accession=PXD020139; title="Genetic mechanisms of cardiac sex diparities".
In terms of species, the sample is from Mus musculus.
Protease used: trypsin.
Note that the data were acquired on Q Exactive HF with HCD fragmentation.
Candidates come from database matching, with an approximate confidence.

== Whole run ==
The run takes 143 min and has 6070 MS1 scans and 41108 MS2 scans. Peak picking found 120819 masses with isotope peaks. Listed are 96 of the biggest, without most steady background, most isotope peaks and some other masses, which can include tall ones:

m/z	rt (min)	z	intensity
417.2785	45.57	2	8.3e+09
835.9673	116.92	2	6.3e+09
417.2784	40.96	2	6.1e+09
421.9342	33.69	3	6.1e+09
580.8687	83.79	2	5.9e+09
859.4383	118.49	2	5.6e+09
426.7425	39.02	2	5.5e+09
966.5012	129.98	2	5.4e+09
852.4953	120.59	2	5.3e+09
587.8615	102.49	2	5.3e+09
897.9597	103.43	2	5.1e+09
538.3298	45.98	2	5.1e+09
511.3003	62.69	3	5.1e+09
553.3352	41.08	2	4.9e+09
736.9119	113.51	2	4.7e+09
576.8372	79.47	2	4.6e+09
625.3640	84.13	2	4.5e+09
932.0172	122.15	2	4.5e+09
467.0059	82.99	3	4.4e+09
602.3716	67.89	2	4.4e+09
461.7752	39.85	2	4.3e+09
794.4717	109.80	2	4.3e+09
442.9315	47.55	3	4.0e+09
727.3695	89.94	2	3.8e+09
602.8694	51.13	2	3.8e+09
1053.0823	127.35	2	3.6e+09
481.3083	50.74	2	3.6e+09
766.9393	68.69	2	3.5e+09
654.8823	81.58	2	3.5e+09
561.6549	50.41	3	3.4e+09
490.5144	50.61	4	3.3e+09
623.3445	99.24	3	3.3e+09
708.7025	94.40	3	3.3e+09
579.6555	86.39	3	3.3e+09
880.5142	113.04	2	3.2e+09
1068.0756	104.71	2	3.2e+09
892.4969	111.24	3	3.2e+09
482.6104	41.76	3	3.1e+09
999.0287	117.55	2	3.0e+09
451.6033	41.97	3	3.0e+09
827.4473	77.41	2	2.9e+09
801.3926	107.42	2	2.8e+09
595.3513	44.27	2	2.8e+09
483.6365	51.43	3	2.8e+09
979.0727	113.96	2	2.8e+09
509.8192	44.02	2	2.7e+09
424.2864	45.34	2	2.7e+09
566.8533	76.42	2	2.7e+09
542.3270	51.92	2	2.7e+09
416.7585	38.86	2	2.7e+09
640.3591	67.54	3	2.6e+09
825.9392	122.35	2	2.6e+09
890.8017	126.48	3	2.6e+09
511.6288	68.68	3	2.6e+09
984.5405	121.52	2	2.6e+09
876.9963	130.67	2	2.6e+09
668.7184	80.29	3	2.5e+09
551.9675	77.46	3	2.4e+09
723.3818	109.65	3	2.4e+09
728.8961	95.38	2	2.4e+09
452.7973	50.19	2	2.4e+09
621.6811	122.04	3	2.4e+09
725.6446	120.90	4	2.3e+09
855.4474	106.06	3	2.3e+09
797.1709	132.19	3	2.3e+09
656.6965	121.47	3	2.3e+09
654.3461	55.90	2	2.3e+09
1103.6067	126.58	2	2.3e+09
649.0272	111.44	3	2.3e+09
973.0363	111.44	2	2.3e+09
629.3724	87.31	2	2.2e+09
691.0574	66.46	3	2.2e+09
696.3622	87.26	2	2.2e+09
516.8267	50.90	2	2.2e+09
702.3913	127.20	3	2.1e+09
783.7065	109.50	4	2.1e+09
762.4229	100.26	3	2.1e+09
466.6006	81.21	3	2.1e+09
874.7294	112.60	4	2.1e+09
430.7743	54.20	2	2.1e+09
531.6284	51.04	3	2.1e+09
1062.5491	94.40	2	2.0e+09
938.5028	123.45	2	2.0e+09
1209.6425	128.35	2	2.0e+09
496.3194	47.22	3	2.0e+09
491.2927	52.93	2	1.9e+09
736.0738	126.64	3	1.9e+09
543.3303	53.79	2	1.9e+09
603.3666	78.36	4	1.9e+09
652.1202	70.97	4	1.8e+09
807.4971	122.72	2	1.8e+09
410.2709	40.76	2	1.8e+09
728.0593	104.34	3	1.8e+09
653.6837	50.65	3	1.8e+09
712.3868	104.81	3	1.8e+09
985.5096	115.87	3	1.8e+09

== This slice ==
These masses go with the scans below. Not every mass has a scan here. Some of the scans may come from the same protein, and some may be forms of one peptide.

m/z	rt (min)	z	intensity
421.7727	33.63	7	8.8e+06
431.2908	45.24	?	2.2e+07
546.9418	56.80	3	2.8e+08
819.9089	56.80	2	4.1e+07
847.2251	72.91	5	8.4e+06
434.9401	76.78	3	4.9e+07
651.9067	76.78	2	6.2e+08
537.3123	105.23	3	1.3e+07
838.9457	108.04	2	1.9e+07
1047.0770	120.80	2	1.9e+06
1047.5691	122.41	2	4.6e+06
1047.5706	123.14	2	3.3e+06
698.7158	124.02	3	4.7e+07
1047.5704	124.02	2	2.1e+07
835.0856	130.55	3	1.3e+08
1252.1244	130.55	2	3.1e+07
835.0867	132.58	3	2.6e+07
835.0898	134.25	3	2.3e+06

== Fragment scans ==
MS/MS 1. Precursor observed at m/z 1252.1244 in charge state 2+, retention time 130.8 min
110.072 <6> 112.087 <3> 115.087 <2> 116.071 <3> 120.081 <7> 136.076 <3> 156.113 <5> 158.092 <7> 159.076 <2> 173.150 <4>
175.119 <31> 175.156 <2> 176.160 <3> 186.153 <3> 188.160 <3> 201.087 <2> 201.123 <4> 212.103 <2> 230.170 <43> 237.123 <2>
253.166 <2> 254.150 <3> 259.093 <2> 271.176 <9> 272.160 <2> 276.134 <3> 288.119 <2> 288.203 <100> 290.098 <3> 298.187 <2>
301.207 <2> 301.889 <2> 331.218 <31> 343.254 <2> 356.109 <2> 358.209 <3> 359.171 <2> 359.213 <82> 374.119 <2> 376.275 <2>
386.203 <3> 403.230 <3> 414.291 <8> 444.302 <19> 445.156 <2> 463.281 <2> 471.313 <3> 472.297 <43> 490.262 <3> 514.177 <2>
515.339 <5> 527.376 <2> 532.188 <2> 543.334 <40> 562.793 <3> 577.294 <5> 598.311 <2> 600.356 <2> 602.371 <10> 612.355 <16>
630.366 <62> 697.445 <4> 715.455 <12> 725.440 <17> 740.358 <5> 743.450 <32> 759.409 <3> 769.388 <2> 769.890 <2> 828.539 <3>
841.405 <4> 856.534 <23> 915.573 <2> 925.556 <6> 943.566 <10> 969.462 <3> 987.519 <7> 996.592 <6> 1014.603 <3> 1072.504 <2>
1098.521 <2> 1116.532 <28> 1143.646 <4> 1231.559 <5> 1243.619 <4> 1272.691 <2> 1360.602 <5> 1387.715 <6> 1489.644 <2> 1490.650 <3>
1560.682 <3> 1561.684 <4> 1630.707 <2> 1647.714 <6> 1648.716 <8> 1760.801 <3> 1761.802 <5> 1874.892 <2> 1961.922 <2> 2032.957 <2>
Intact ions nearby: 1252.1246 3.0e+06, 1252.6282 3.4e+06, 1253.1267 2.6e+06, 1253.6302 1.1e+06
Fragment ions:
175.119: y1
288.203: y2
403.230: y3
490.262: y4
577.294: y5
740.358: y6
841.405: y7
969.462: y8
1116.532: y9
1231.559: y10
1360.602: y11
1489.644: y12
1560.682: y13
1647.714: y14
1760.801: y15
359.213: b1
472.297: b2
543.334: b3
630.366: b4
743.450: b5
856.534: b6
943.566: b7
1014.603: b8
1143.646: b9
1272.691: b10
1387.715: b11
158.092: y1-NH3
271.176: y2-NH3
386.203: y3-NH3
1098.521: y9-H2O
612.355: b4-H2O
725.440: b5-H2O
925.556: b7-H2O
996.592: b8-H2O
331.218: a1
444.302: a2
515.339: a3
602.371: a4
715.455: a5
828.539: a6
915.573: a7
1243.619: parent-NH3 2+
159.076: internal-AS
201.087: internal-AE
201.123: internal-SL
254.150: internal-IAS-H2O
259.093: internal-EE
272.160: internal-IAS
276.134: internal-FQ
288.119: internal-SAE
290.098: internal-SSD
356.109: internal-EED-H2O
374.119: internal-EED
445.156: internal-AEED
112.087: imm(R-NH3)
120.081: imm(F)
136.076: imm(Y)
230.170: cleaved tag
1490.650: y12 isotope
1561.684: y13 isotope
1648.716: y14 isotope
1761.802: y15 isotope
Rank 1: (+229.16)-EIASLLSAEEDFQTYSSDLR 99%

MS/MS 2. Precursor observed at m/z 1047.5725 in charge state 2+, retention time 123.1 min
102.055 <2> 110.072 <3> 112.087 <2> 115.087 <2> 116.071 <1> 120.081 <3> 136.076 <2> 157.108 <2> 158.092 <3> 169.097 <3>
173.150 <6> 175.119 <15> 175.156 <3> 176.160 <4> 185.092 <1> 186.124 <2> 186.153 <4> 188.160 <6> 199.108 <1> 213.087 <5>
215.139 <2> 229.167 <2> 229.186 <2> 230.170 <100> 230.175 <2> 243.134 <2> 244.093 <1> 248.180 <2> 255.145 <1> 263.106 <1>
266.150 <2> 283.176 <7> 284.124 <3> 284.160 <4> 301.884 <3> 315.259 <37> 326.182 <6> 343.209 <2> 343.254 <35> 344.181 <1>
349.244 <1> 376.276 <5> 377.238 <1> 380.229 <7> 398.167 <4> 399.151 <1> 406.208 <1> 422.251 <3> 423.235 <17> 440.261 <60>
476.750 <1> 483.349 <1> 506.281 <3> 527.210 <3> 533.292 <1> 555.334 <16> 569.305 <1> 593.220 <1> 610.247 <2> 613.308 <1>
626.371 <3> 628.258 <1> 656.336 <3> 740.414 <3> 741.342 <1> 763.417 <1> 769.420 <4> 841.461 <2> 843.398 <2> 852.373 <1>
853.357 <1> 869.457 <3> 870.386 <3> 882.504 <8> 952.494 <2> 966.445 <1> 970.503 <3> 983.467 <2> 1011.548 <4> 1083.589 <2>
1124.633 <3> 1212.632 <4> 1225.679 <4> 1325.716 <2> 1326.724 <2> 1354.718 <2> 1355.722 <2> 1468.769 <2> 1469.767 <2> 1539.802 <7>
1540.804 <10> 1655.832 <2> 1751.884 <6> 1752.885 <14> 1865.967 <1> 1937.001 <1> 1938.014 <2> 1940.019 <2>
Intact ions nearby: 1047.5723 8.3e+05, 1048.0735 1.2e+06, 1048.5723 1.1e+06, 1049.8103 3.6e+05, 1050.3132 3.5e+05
Fragment ions:
175.119: y1
343.209: y3
440.261: y4
569.305: y5
656.336: y6
769.420: y7
882.504: y8
1011.548: y9
506.281: y9 2+
1124.633: y10
1225.679: y11
1354.718: y12
1468.769: y13
1539.802: y14
1751.884: y16
343.254: b1
555.334: b3
626.371: b4
740.414: b5
869.457: b6
970.503: b7
1083.589: b8
1212.632: b9
1325.716: b10
157.108: y1-H2O
158.092: y1-NH3
326.182: y3-NH3
422.251: y4-H2O
423.235: y4-NH3
952.494: b7-H2O
315.259: a1
841.461: a6
169.097: internal-PA
185.092: internal-PN(+0.98)-CO
213.087: internal-PN(+0.98)
215.139: internal-TL
243.134: internal-LE
244.093: internal-NE
266.150: internal-PPA
284.124: internal-PN(+0.98)A
344.181: internal-ETL
398.167: internal-PN(+0.98)AN
527.210: internal-PN(+0.98)ANE
628.258: internal-PN(+0.98)ANET
102.055: imm(E)
112.087: imm(R-NH3)
230.170: cleaved tag
1326.724: b10 isotope
1355.722: y12 isotope
1469.767: y13 isotope
1540.804: y14 isotope
Rank 1: (+229.16)-LPN(+0.98)ANETLELLSEPPAR 98%

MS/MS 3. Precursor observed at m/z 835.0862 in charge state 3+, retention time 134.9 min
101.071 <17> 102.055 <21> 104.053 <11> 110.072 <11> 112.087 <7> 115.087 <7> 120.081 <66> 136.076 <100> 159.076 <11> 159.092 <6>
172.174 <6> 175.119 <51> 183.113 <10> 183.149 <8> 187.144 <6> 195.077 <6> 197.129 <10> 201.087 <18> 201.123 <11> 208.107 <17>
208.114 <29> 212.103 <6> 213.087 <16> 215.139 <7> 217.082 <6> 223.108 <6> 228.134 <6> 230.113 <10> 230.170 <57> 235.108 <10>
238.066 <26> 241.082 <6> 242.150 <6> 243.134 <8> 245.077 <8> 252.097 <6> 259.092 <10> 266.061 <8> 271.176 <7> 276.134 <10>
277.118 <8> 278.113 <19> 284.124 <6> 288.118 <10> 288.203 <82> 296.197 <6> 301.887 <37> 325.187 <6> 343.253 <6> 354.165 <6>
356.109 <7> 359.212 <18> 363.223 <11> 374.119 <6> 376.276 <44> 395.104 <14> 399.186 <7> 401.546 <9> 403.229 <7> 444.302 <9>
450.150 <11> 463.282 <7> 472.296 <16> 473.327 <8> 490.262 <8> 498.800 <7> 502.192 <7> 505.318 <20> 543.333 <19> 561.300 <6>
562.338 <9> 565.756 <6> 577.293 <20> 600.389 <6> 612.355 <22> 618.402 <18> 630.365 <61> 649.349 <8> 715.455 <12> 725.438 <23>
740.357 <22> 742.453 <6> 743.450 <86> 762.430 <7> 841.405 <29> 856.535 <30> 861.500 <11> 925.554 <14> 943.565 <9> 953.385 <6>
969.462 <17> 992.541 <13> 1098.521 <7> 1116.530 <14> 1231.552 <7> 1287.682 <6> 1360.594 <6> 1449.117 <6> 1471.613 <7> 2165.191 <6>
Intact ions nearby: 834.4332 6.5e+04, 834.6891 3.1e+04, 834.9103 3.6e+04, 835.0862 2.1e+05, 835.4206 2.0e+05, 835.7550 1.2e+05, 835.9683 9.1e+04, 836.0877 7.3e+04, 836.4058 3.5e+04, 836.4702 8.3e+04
The same neutral mass as scan 1, in a different charge state, but 4 min later. The peaks in common include that scan's y4, y5, y6, y7, y8, y9, y10 and y11.
Fragment ions:
175.119: y1
288.203: y2
403.229: y3
490.262: y4
577.293: y5
740.357: y6
841.405: y7
969.462: y8
1116.530: y9
1231.552: y10
1360.594: y11
359.212: b1
472.296: b2
543.333: b3
630.365: b4
743.450: b5
856.535: b6
943.565: b7
271.176: y2-NH3
1098.521: y9-H2O
612.355: b4-H2O
725.438: b5-H2O
925.554: b7-H2O
444.302: a2
715.455: a5
159.076: internal-AS
183.113: internal-SL-H2O
201.087: internal-AE
201.123: internal-SL
212.103: internal-QT-H2O
217.082: internal-ED-CO
230.113: internal-QT
241.082: internal-EE-H2O
245.077: internal-ED
259.092: internal-EE
276.134: internal-FQ
288.118: internal-SAE
356.109: internal-EED-H2O
374.119: internal-EED
101.071: imm(Q)
102.055: imm(E)
112.087: imm(R-NH3)
120.081: imm(F)
136.076: imm(Y)
230.170: cleaved tag
Rank 1: (+229.16)-EIASLLSAEEDFQTYSSDLR 99%

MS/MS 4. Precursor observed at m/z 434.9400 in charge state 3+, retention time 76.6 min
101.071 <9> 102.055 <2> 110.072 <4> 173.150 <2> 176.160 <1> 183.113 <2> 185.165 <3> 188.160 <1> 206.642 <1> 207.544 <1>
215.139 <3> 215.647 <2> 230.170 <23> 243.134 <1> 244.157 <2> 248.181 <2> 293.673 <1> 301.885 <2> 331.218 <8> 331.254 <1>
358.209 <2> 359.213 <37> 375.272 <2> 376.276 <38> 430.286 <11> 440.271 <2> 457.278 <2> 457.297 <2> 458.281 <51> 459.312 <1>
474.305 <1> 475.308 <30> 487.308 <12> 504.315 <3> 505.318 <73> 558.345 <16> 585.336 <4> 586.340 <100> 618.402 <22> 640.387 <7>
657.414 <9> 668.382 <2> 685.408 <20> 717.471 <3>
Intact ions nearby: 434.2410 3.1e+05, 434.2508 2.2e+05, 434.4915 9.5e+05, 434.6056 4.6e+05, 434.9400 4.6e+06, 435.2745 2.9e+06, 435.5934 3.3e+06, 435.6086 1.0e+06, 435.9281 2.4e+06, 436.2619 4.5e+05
Fragment ions:
376.276: y1
505.318: y2
618.402: y3
717.471: y4
359.213: b1
458.281: b2
586.340: b3
685.408: b4
487.308: y2-H2O
244.157: y2-H2O 2+
440.271: b2-H2O
668.382: b4-NH3
331.218: a1
430.286: a2
558.345: a3
657.414: a4
215.139: internal-IE-CO
243.134: internal-IE
101.071: imm(Q)
102.055: imm(E)
230.170: cleaved tag
Rank 1: (+229.16)-EVQVIEK(+229.16) 99%

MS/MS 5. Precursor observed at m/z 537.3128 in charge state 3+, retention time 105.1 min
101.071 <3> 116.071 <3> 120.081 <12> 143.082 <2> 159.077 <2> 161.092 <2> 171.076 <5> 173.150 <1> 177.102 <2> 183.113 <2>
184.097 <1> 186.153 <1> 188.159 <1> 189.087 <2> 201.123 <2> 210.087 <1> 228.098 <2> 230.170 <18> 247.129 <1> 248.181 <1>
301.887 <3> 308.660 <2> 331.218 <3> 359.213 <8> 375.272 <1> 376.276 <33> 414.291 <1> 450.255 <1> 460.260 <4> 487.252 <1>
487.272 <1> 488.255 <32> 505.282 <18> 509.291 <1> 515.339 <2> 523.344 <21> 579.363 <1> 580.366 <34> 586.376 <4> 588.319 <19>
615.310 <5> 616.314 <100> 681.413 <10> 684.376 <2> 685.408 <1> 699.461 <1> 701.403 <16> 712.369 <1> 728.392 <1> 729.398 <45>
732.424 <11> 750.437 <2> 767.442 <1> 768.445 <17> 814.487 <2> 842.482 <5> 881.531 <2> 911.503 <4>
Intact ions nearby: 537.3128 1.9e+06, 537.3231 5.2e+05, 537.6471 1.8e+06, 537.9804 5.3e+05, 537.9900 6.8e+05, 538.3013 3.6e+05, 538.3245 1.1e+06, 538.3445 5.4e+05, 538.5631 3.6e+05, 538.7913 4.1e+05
Fragment ions:
376.276: y1
523.344: y2
580.366: y3
681.413: y4
768.445: y5
881.531: y6
359.213: b1
488.255: b2
616.314: b3
729.398: b4
842.482: b5
750.437: y5-H2O
712.369: b4-NH3
911.503: b6-H2O
331.218: a1
460.260: a2
588.319: a3
701.403: a4
814.487: a5
159.077: internal-TG
161.092: internal-ST-CO
171.076: internal-ST-H2O
183.113: internal-LS-H2O
189.087: internal-ST
201.123: internal-LS
101.071: imm(Q)
120.081: imm(F)
230.170: cleaved tag
Rank 1: (+229.16)-EEQLLSTGFK(+229.16) 99%

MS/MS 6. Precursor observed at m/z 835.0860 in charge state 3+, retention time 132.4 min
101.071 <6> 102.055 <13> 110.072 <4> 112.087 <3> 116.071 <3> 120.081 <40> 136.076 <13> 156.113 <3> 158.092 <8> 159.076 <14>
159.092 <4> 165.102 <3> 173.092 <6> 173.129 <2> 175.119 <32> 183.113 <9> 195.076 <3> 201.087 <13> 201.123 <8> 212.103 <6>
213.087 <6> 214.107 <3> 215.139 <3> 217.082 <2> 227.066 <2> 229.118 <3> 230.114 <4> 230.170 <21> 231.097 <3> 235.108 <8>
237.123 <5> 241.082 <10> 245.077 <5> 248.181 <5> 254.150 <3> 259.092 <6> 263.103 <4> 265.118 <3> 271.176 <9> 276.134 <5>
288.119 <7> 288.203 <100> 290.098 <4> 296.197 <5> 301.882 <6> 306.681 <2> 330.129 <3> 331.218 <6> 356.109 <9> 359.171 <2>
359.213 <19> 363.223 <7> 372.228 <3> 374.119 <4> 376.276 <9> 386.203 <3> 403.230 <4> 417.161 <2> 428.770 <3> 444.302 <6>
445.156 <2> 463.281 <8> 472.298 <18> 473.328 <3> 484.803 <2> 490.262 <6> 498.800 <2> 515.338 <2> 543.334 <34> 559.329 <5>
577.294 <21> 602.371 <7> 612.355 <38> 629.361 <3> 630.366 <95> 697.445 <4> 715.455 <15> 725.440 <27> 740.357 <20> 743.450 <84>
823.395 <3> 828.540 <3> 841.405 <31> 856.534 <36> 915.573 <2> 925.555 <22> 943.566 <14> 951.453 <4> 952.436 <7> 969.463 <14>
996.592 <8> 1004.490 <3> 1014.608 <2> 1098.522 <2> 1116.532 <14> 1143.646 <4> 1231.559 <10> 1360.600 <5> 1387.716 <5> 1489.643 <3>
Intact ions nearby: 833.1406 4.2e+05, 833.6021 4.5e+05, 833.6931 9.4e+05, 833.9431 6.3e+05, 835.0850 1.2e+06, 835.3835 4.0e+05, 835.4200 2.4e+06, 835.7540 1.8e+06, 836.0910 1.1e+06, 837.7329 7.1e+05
Same precursor as scan 3, but 2 min earlier. Recurring here: scan 3's y4, y5, y6, y7, y8, y9, y10 and y11.
Fragment ions:
175.119: y1
288.203: y2
403.230: y3
490.262: y4
577.294: y5
740.357: y6
841.405: y7
969.463: y8
1116.532: y9
1231.559: y10
1360.600: y11
1489.643: y12
359.213: b1
472.298: b2
543.334: b3
630.366: b4
743.450: b5
856.534: b6
943.566: b7
1014.608: b8
1143.646: b9
1387.716: b11
158.092: y1-NH3
271.176: y2-NH3
386.203: y3-NH3
237.123: y4-NH3 2+
823.395: y7-H2O
951.453: y8-H2O
952.436: y8-NH3
1098.522: y9-H2O
612.355: b4-H2O
725.440: b5-H2O
925.555: b7-H2O
996.592: b8-H2O
331.218: a1
444.302: a2
515.338: a3
602.371: a4
715.455: a5
828.540: a6
915.573: a7
159.076: internal-AS
173.092: internal-AE-CO
173.129: internal-SL-CO
183.113: internal-SL-H2O
201.087: internal-AE
201.123: internal-SL
212.103: internal-QT-H2O
217.082: internal-ED-CO
227.066: internal-ED-H2O
229.118: internal-DL
230.114: internal-QT
231.097: internal-EE-CO
235.108: internal-DF-CO
241.082: internal-EE-H2O
245.077: internal-ED
259.092: internal-EE
263.103: internal-DF
265.118: internal-TY
276.134: internal-FQ
288.119: internal-SAE
290.098: internal-SSD
330.129: internal-AEE
356.109: internal-EED-H2O
374.119: internal-EED
417.161: internal-SAEE
445.156: internal-AEED
101.071: imm(Q)
102.055: imm(E)
112.087: imm(R-NH3)
120.081: imm(F)
136.076: imm(Y)
230.170: cleaved tag
Rank 1: (+229.16)-EIASLLSAEEDFQTYSSDLR 99%

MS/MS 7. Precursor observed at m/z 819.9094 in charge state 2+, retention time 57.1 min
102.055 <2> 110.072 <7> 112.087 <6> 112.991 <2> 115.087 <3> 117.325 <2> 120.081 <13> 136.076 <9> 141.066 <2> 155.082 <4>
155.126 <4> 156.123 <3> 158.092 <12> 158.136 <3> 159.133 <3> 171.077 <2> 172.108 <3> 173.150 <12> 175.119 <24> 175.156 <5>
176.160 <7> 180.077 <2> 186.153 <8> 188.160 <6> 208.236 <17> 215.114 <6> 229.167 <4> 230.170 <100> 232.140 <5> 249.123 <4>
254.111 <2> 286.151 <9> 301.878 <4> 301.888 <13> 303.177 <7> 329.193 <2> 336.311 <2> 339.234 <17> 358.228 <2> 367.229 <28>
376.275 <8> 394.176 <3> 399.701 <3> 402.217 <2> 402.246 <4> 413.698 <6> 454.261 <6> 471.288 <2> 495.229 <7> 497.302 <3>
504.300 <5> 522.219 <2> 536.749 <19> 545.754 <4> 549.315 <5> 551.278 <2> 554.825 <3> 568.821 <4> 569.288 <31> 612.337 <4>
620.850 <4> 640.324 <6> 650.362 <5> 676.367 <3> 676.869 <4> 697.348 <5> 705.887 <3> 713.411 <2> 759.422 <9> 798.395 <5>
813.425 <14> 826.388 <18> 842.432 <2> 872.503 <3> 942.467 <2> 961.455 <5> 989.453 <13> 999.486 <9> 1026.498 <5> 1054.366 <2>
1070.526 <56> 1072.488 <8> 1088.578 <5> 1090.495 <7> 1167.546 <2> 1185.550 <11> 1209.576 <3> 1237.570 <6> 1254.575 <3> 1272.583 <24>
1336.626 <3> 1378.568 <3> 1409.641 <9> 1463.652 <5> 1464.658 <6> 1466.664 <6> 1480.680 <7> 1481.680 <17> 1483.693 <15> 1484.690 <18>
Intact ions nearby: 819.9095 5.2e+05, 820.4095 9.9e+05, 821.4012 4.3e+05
Fragment ions:
175.119: y1
232.140: y2
303.177: y3
402.246: y4
549.315: y5
650.362: y6
813.425: y7
942.467: y8
999.486: y9
1070.526: y10
1185.550: y11
1272.583: y12
367.229: b1
454.261: b2
569.288: b3
640.324: b4
697.348: b5
826.388: b6
413.698: b6 2+
989.453: b7
495.229: b7 2+
1090.495: b8
545.754: b8 2+
1237.570: b9
1336.626: b10
158.092: y1-NH3
215.114: y2-NH3
286.151: y3-NH3
1167.546: y11-H2O
1254.575: y12-H2O
551.278: b3-H2O
1072.488: b8-H2O
536.749: b8-H2O 2+
339.234: a1
798.395: a6
961.455: a7
1209.576: a9
249.123: internal-TF
102.055: imm(E)
110.072: imm(H)
112.087: imm(R-NH3)
120.081: imm(F)
136.076: imm(Y)
230.170: cleaved tag
Rank 1: (+229.16)-HSDAGEYTFVAGR 99%

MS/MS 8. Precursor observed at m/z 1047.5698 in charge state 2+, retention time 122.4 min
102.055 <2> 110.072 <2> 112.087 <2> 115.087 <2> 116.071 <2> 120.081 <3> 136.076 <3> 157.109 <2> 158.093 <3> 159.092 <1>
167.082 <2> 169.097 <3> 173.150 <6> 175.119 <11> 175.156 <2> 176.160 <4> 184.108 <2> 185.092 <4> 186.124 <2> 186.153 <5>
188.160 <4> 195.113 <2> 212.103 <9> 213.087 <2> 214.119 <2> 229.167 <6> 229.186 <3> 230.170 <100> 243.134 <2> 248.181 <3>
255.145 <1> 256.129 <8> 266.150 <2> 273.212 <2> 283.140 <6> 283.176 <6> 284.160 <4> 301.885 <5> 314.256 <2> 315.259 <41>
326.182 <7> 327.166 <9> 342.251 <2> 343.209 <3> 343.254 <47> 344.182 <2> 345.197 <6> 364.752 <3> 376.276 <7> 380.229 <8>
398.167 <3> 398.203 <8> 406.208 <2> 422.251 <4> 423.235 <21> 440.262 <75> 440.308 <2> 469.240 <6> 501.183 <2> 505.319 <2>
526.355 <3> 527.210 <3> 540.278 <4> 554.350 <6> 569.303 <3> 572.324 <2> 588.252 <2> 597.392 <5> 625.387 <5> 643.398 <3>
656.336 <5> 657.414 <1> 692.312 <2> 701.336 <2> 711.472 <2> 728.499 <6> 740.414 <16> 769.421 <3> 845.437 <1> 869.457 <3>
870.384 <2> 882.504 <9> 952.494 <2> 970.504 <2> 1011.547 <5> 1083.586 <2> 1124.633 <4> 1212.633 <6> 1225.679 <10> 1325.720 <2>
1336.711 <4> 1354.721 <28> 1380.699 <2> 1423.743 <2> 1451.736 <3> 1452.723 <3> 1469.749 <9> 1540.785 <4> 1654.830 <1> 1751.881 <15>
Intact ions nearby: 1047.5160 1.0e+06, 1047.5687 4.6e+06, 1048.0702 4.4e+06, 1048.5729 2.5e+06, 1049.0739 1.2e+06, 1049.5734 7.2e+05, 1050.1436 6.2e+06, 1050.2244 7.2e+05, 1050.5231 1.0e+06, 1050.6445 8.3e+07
Same precursor as scan 2. A modification may sit on another residue here, which would move the fragments between the two sites. Shared peaks include scan 2's y6, y7, y8, y9, y10, y11, y12 and y16.
Fragment ions:
175.119: y1
343.209: y3
440.262: y4
569.303: y5
656.336: y6
769.421: y7
882.504: y8
1011.547: y9
1124.633: y10
1225.679: y11
1354.721: y12
1469.749: y13
1540.785: y14
1654.830: y15
1751.881: y16
343.254: b1
440.308: b2
554.350: b3
625.387: b4
740.414: b5
869.457: b6
970.504: b7
1083.586: b8
1212.633: b9
1325.720: b10
157.109: y1-H2O
158.093: y1-NH3
326.182: y3-NH3
422.251: y4-H2O
423.235: y4-NH3
1336.711: y12-H2O
1451.736: y13-H2O
1452.723: y13-NH3
952.494: b7-H2O
315.259: a1
526.355: a3
597.392: a4
169.097: internal-PA
184.108: internal-PN-CO
195.113: internal-PP
212.103: internal-PN
243.134: internal-LE
266.150: internal-PPA
283.140: internal-PNA
344.182: internal-ETL
398.167: internal-PNAN(+0.98)
527.210: internal-PNAN(+0.98)E
102.055: imm(E)
112.087: imm(R-NH3)
230.170: cleaved tag
Rank 1: (+229.16)-LPNAN(+0.98)ETLELLSEPPAR 99%

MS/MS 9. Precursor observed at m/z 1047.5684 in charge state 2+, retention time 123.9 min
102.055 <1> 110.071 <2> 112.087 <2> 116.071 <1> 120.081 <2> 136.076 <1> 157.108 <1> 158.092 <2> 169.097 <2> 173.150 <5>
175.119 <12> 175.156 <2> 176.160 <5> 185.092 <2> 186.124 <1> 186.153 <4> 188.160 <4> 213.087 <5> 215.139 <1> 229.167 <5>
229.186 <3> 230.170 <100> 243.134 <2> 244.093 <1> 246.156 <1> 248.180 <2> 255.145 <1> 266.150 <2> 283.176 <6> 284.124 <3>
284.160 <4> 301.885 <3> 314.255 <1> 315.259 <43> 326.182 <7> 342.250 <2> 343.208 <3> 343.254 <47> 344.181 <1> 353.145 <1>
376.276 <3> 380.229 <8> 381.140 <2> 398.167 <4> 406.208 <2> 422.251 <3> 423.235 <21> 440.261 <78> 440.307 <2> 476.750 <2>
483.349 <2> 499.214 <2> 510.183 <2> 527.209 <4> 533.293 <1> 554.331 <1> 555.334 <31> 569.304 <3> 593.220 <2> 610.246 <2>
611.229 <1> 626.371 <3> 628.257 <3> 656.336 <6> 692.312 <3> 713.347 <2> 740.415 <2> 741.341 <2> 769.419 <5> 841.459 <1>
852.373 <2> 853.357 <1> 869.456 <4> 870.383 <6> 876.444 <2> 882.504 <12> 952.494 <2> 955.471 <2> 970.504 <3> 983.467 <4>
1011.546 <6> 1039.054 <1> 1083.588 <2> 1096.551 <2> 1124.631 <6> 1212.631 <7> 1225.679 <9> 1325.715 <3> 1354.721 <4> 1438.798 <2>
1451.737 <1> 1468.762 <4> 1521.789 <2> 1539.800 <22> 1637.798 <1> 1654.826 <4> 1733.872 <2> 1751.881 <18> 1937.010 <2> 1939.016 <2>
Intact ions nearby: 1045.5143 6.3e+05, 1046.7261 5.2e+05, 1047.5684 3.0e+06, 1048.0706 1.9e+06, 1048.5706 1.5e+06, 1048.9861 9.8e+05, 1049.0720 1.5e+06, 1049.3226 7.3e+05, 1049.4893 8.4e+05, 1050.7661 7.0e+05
Same precursor as scan 8. A modification may sit on another residue here, which would move the fragments between the two sites. The peaks in common include scan 8's y7, y8, y9, y10, y11, y12, y15 and y16.
Fragment ions:
175.119: y1
246.156: y2
343.208: y3
440.261: y4
569.304: y5
656.336: y6
769.419: y7
882.504: y8
1011.546: y9
1124.631: y10
1225.679: y11
1354.721: y12
1468.762: y13
1539.800: y14
1654.826: y15
1751.881: y16
876.444: y16 2+
343.254: b1
440.307: b2
555.334: b3
626.371: b4
740.415: b5
869.456: b6
970.504: b7
1083.588: b8
1212.631: b9
1325.715: b10
1438.798: b11
157.108: y1-H2O
158.092: y1-NH3
326.182: y3-NH3
422.251: y4-H2O
423.235: y4-NH3
1451.737: y13-NH3
1521.789: y14-H2O
1637.798: y15-NH3
1733.872: y16-H2O
952.494: b7-H2O
315.259: a1
841.459: a6
1039.054: parent-NH3 2+
169.097: internal-PA
185.092: internal-PN(+0.98)-CO
213.087: internal-PN(+0.98)
215.139: internal-TL
243.134: internal-LE
244.093: internal-NE
266.150: internal-PPA
284.124: internal-PN(+0.98)A
344.181: internal-ETL
398.167: internal-PN(+0.98)AN
527.209: internal-PN(+0.98)ANE
628.257: internal-PN(+0.98)ANET
102.055: imm(E)
112.087: imm(R-NH3)
230.170: cleaved tag
Rank 1: (+229.16)-LPN(+0.98)ANETLELLSEPPAR 99%

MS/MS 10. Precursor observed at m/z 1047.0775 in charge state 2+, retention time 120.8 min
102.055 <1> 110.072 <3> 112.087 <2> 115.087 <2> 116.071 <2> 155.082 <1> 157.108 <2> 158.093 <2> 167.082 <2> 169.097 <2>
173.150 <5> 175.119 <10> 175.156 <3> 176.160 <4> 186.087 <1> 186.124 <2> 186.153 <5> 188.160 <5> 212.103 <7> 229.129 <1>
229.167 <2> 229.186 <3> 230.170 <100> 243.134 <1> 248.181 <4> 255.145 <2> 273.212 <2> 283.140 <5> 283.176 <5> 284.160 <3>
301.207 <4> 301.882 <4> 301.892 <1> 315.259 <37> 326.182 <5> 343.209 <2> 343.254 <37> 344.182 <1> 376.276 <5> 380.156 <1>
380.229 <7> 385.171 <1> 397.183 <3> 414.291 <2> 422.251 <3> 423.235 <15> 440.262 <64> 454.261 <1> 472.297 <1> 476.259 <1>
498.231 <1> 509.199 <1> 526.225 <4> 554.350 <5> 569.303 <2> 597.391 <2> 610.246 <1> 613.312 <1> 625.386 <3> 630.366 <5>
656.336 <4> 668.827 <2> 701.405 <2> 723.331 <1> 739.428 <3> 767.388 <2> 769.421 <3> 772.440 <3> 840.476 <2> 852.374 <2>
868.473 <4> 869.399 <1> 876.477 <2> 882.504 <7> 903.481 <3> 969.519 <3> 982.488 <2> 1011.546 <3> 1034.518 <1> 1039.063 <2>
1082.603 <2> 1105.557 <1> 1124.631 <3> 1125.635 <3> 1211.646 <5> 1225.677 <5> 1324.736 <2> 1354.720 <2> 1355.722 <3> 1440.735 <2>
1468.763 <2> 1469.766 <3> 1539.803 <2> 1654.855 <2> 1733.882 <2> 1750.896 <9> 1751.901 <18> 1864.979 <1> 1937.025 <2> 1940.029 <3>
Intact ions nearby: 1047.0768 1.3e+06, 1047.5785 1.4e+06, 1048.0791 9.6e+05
Against scan 9, the neutral mass is about 0.98 Da lighter. The peaks in common include that scan's y7, y8, y9, y10, y11, y12, y13 and y14. Shifted by that mass: that scan's b3 to 554.350, b4 to 625.386, b5 to 739.428, b6 to 868.473, b7 to 969.519.
Fragment ions:
175.119: y1
343.209: y3
440.262: y4
569.303: y5
656.336: y6
769.421: y7
882.504: y8
1011.546: y9
1124.631: y10
1225.677: y11
1354.720: y12
1468.763: y13
1539.803: y14
1750.896: y16
343.254: b1
554.350: b3
625.386: b4
739.428: b5
868.473: b6
969.519: b7
1082.603: b8
1211.646: b9
1324.736: b10
157.108: y1-H2O
158.093: y1-NH3
229.129: y2-NH3
326.182: y3-NH3
422.251: y4-H2O
423.235: y4-NH3
315.259: a1
597.391: a4
840.476: a6
169.097: internal-PA
186.087: internal-NA
212.103: internal-PN
243.134: internal-LE
283.140: internal-PNA
344.182: internal-ETL
397.183: internal-PNAN
526.225: internal-PNANE
102.055: imm(E)
112.087: imm(R-NH3)
230.170: cleaved tag
1125.635: y10 isotope
1355.722: y12 isotope
1469.766: y13 isotope
1751.901: y16 isotope
Rank 1: (+229.16)-LPNANETLELLSEPPAR 99%

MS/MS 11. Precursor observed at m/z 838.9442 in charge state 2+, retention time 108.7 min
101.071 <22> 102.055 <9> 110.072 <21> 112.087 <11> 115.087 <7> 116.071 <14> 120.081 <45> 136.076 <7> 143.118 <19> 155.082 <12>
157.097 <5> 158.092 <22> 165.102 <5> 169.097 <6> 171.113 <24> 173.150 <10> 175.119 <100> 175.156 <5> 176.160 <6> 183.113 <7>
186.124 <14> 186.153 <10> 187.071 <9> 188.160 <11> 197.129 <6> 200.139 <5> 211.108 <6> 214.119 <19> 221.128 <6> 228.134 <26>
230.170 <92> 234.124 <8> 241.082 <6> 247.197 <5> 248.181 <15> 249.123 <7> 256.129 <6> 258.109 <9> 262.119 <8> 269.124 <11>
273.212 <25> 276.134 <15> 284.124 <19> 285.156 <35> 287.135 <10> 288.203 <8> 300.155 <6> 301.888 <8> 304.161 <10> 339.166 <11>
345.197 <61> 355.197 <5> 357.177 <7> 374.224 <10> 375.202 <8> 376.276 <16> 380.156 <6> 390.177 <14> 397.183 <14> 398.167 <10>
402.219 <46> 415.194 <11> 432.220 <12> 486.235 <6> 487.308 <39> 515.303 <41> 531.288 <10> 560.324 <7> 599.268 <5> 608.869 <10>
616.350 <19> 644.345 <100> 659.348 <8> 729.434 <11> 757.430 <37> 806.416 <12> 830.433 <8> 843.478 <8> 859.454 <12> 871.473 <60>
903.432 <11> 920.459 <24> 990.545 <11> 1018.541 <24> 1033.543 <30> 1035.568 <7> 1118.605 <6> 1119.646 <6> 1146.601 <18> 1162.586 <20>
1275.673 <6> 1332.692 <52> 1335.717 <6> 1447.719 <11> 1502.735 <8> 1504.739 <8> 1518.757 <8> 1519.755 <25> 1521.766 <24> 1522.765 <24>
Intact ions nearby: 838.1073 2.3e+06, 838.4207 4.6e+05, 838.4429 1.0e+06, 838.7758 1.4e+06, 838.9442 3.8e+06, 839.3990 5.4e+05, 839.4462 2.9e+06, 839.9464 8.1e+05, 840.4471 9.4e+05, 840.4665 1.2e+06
Fragment ions:
175.119: y1
304.161: y2
432.220: y3
531.288: y4
659.348: y5
806.416: y6
920.459: y7
1033.543: y8
1162.586: y9
1275.673: y10
1332.692: y11
345.197: b1
402.219: b2
515.303: b3
644.345: b4
757.430: b5
871.473: b6
1018.541: b7
1146.601: b8
158.092: y1-NH3
287.135: y2-NH3
415.194: y3-NH3
903.432: y7-NH3
374.224: a2
487.308: a3
616.350: a4
729.434: a5
843.478: a6
990.545: a7
1118.605: a8
830.433: parent-NH3 2+
143.118: internal-GI-CO
171.113: internal-GI
200.139: internal-IN-CO
228.134: internal-IN
234.124: internal-NF-CO
258.109: internal-QE
262.119: internal-NF
276.134: internal-FQ
300.155: internal-GIE
339.166: internal-EIN-H2O
357.177: internal-EIN
375.202: internal-INF
390.177: internal-NFQ
101.071: imm(Q)
102.055: imm(E)
112.087: imm(R-NH3)
120.081: imm(F)
230.170: cleaved tag
Rank 1: (+229.16)-DGIEINFQVQER 99%

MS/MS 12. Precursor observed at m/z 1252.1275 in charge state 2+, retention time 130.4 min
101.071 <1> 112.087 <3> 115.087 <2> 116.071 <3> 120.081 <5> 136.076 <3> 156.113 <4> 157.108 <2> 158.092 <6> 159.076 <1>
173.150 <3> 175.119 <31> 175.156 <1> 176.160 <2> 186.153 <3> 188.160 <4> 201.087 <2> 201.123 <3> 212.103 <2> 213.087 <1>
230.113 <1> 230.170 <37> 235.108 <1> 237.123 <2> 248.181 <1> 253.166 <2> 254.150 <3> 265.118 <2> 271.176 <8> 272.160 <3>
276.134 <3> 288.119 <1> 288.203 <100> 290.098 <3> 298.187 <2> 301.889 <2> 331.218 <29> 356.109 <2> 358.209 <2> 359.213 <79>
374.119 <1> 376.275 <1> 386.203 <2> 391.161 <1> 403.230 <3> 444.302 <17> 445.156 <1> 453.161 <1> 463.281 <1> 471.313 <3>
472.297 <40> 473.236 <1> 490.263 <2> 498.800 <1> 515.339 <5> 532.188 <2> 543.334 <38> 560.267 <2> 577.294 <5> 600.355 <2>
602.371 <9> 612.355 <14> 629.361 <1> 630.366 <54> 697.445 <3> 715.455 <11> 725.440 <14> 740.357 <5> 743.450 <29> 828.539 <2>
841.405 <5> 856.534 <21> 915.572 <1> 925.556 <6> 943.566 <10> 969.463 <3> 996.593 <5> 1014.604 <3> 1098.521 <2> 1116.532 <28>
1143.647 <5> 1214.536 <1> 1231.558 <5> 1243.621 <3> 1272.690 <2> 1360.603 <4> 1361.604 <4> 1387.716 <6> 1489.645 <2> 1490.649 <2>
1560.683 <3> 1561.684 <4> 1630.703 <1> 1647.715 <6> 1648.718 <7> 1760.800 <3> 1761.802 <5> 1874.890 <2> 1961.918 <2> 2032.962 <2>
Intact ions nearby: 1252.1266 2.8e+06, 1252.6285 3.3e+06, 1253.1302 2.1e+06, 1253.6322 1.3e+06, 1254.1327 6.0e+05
The same neutral mass as scan 3, at another charge, but 4 min earlier. Recurring here: scan 3's y4, y5, y6, y7, y8, y9, y10 and y11.
Fragment ions:
175.119: y1
288.203: y2
403.230: y3
490.263: y4
577.294: y5
740.357: y6
841.405: y7
969.463: y8
1116.532: y9
1231.558: y10
1360.603: y11
1489.645: y12
1560.683: y13
1647.715: y14
1760.800: y15
359.213: b1
472.297: b2
543.334: b3
630.366: b4
743.450: b5
856.534: b6
943.566: b7
1014.604: b8
1143.647: b9
1272.690: b10
1387.716: b11
157.108: y1-H2O
158.092: y1-NH3
271.176: y2-NH3
386.203: y3-NH3
473.236: y4-NH3
560.267: y5-NH3
1098.521: y9-H2O
1214.536: y10-NH3
612.355: b4-H2O
725.440: b5-H2O
925.556: b7-H2O
996.593: b8-H2O
331.218: a1
444.302: a2
515.339: a3
602.371: a4
715.455: a5
828.539: a6
915.572: a7
1243.621: parent-NH3 2+
159.076: internal-AS
201.087: internal-AE
201.123: internal-SL
212.103: internal-QT-H2O
230.113: internal-QT
237.123: internal-TY-CO
254.150: internal-IAS-H2O
265.118: internal-TY
272.160: internal-IAS
276.134: internal-FQ
288.119: internal-SAE
290.098: internal-SSD
356.109: internal-EED-H2O
374.119: internal-EED
391.161: internal-DFQ
445.156: internal-AEED
453.161: internal-YSSD
101.071: imm(Q)
112.087: imm(R-NH3)
120.081: imm(F)
136.076: imm(Y)
230.170: cleaved tag
1361.604: y11 isotope
1490.649: y12 isotope
1561.684: y13 isotope
1648.718: y14 isotope
1761.802: y15 isotope
Rank 1: (+229.16)-EIASLLSAEEDFQTYSSDLR 99%

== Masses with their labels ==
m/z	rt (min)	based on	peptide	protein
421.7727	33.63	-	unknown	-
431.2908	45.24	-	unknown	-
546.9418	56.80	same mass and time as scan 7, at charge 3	(+229.16)-HSDAGEYTFVAGR	Ttn
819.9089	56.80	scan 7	(+229.16)-HSDAGEYTFVAGR	Ttn
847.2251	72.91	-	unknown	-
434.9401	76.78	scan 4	(+229.16)-EVQVIEK(+229.16)	Ttn
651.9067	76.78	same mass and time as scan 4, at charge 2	(+229.16)-EVQVIEK(+229.16)	Ttn
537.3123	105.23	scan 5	(+229.16)-EEQLLSTGFK(+229.16)	Ttn
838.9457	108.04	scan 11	(+229.16)-DGIEINFQVQER	Ttn
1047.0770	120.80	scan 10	(+229.16)-LPNANETLELLSEPPAR	Ttn
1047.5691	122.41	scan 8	(+229.16)-LPNAN(+0.98)ETLELLSEPPAR	Ttn
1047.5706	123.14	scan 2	(+229.16)-LPN(+0.98)ANETLELLSEPPAR	Ttn
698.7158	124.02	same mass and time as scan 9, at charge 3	(+229.16)-LPN(+0.98)ANETLELLSEPPAR	Ttn
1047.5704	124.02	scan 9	(+229.16)-LPN(+0.98)ANETLELLSEPPAR	Ttn
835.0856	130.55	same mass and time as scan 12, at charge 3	(+229.16)-EIASLLSAEEDFQTYSSDLR	Ttn
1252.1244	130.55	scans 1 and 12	(+229.16)-EIASLLSAEEDFQTYSSDLR	Ttn
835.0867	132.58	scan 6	(+229.16)-EIASLLSAEEDFQTYSSDLR	Ttn
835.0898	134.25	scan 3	(+229.16)-EIASLLSAEEDFQTYSSDLR	Ttn

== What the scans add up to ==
- Scans 1, 2, 3, 4, 5, 6, 7, 8, 9, 10, 11 and 12: 6 peptides of Titin (Ttn, A2ASS6). These scans cover residues 3161-3167, 3188-3199, 3218-3230, 3281-3290 and 3460-3496 of its 35213 residues.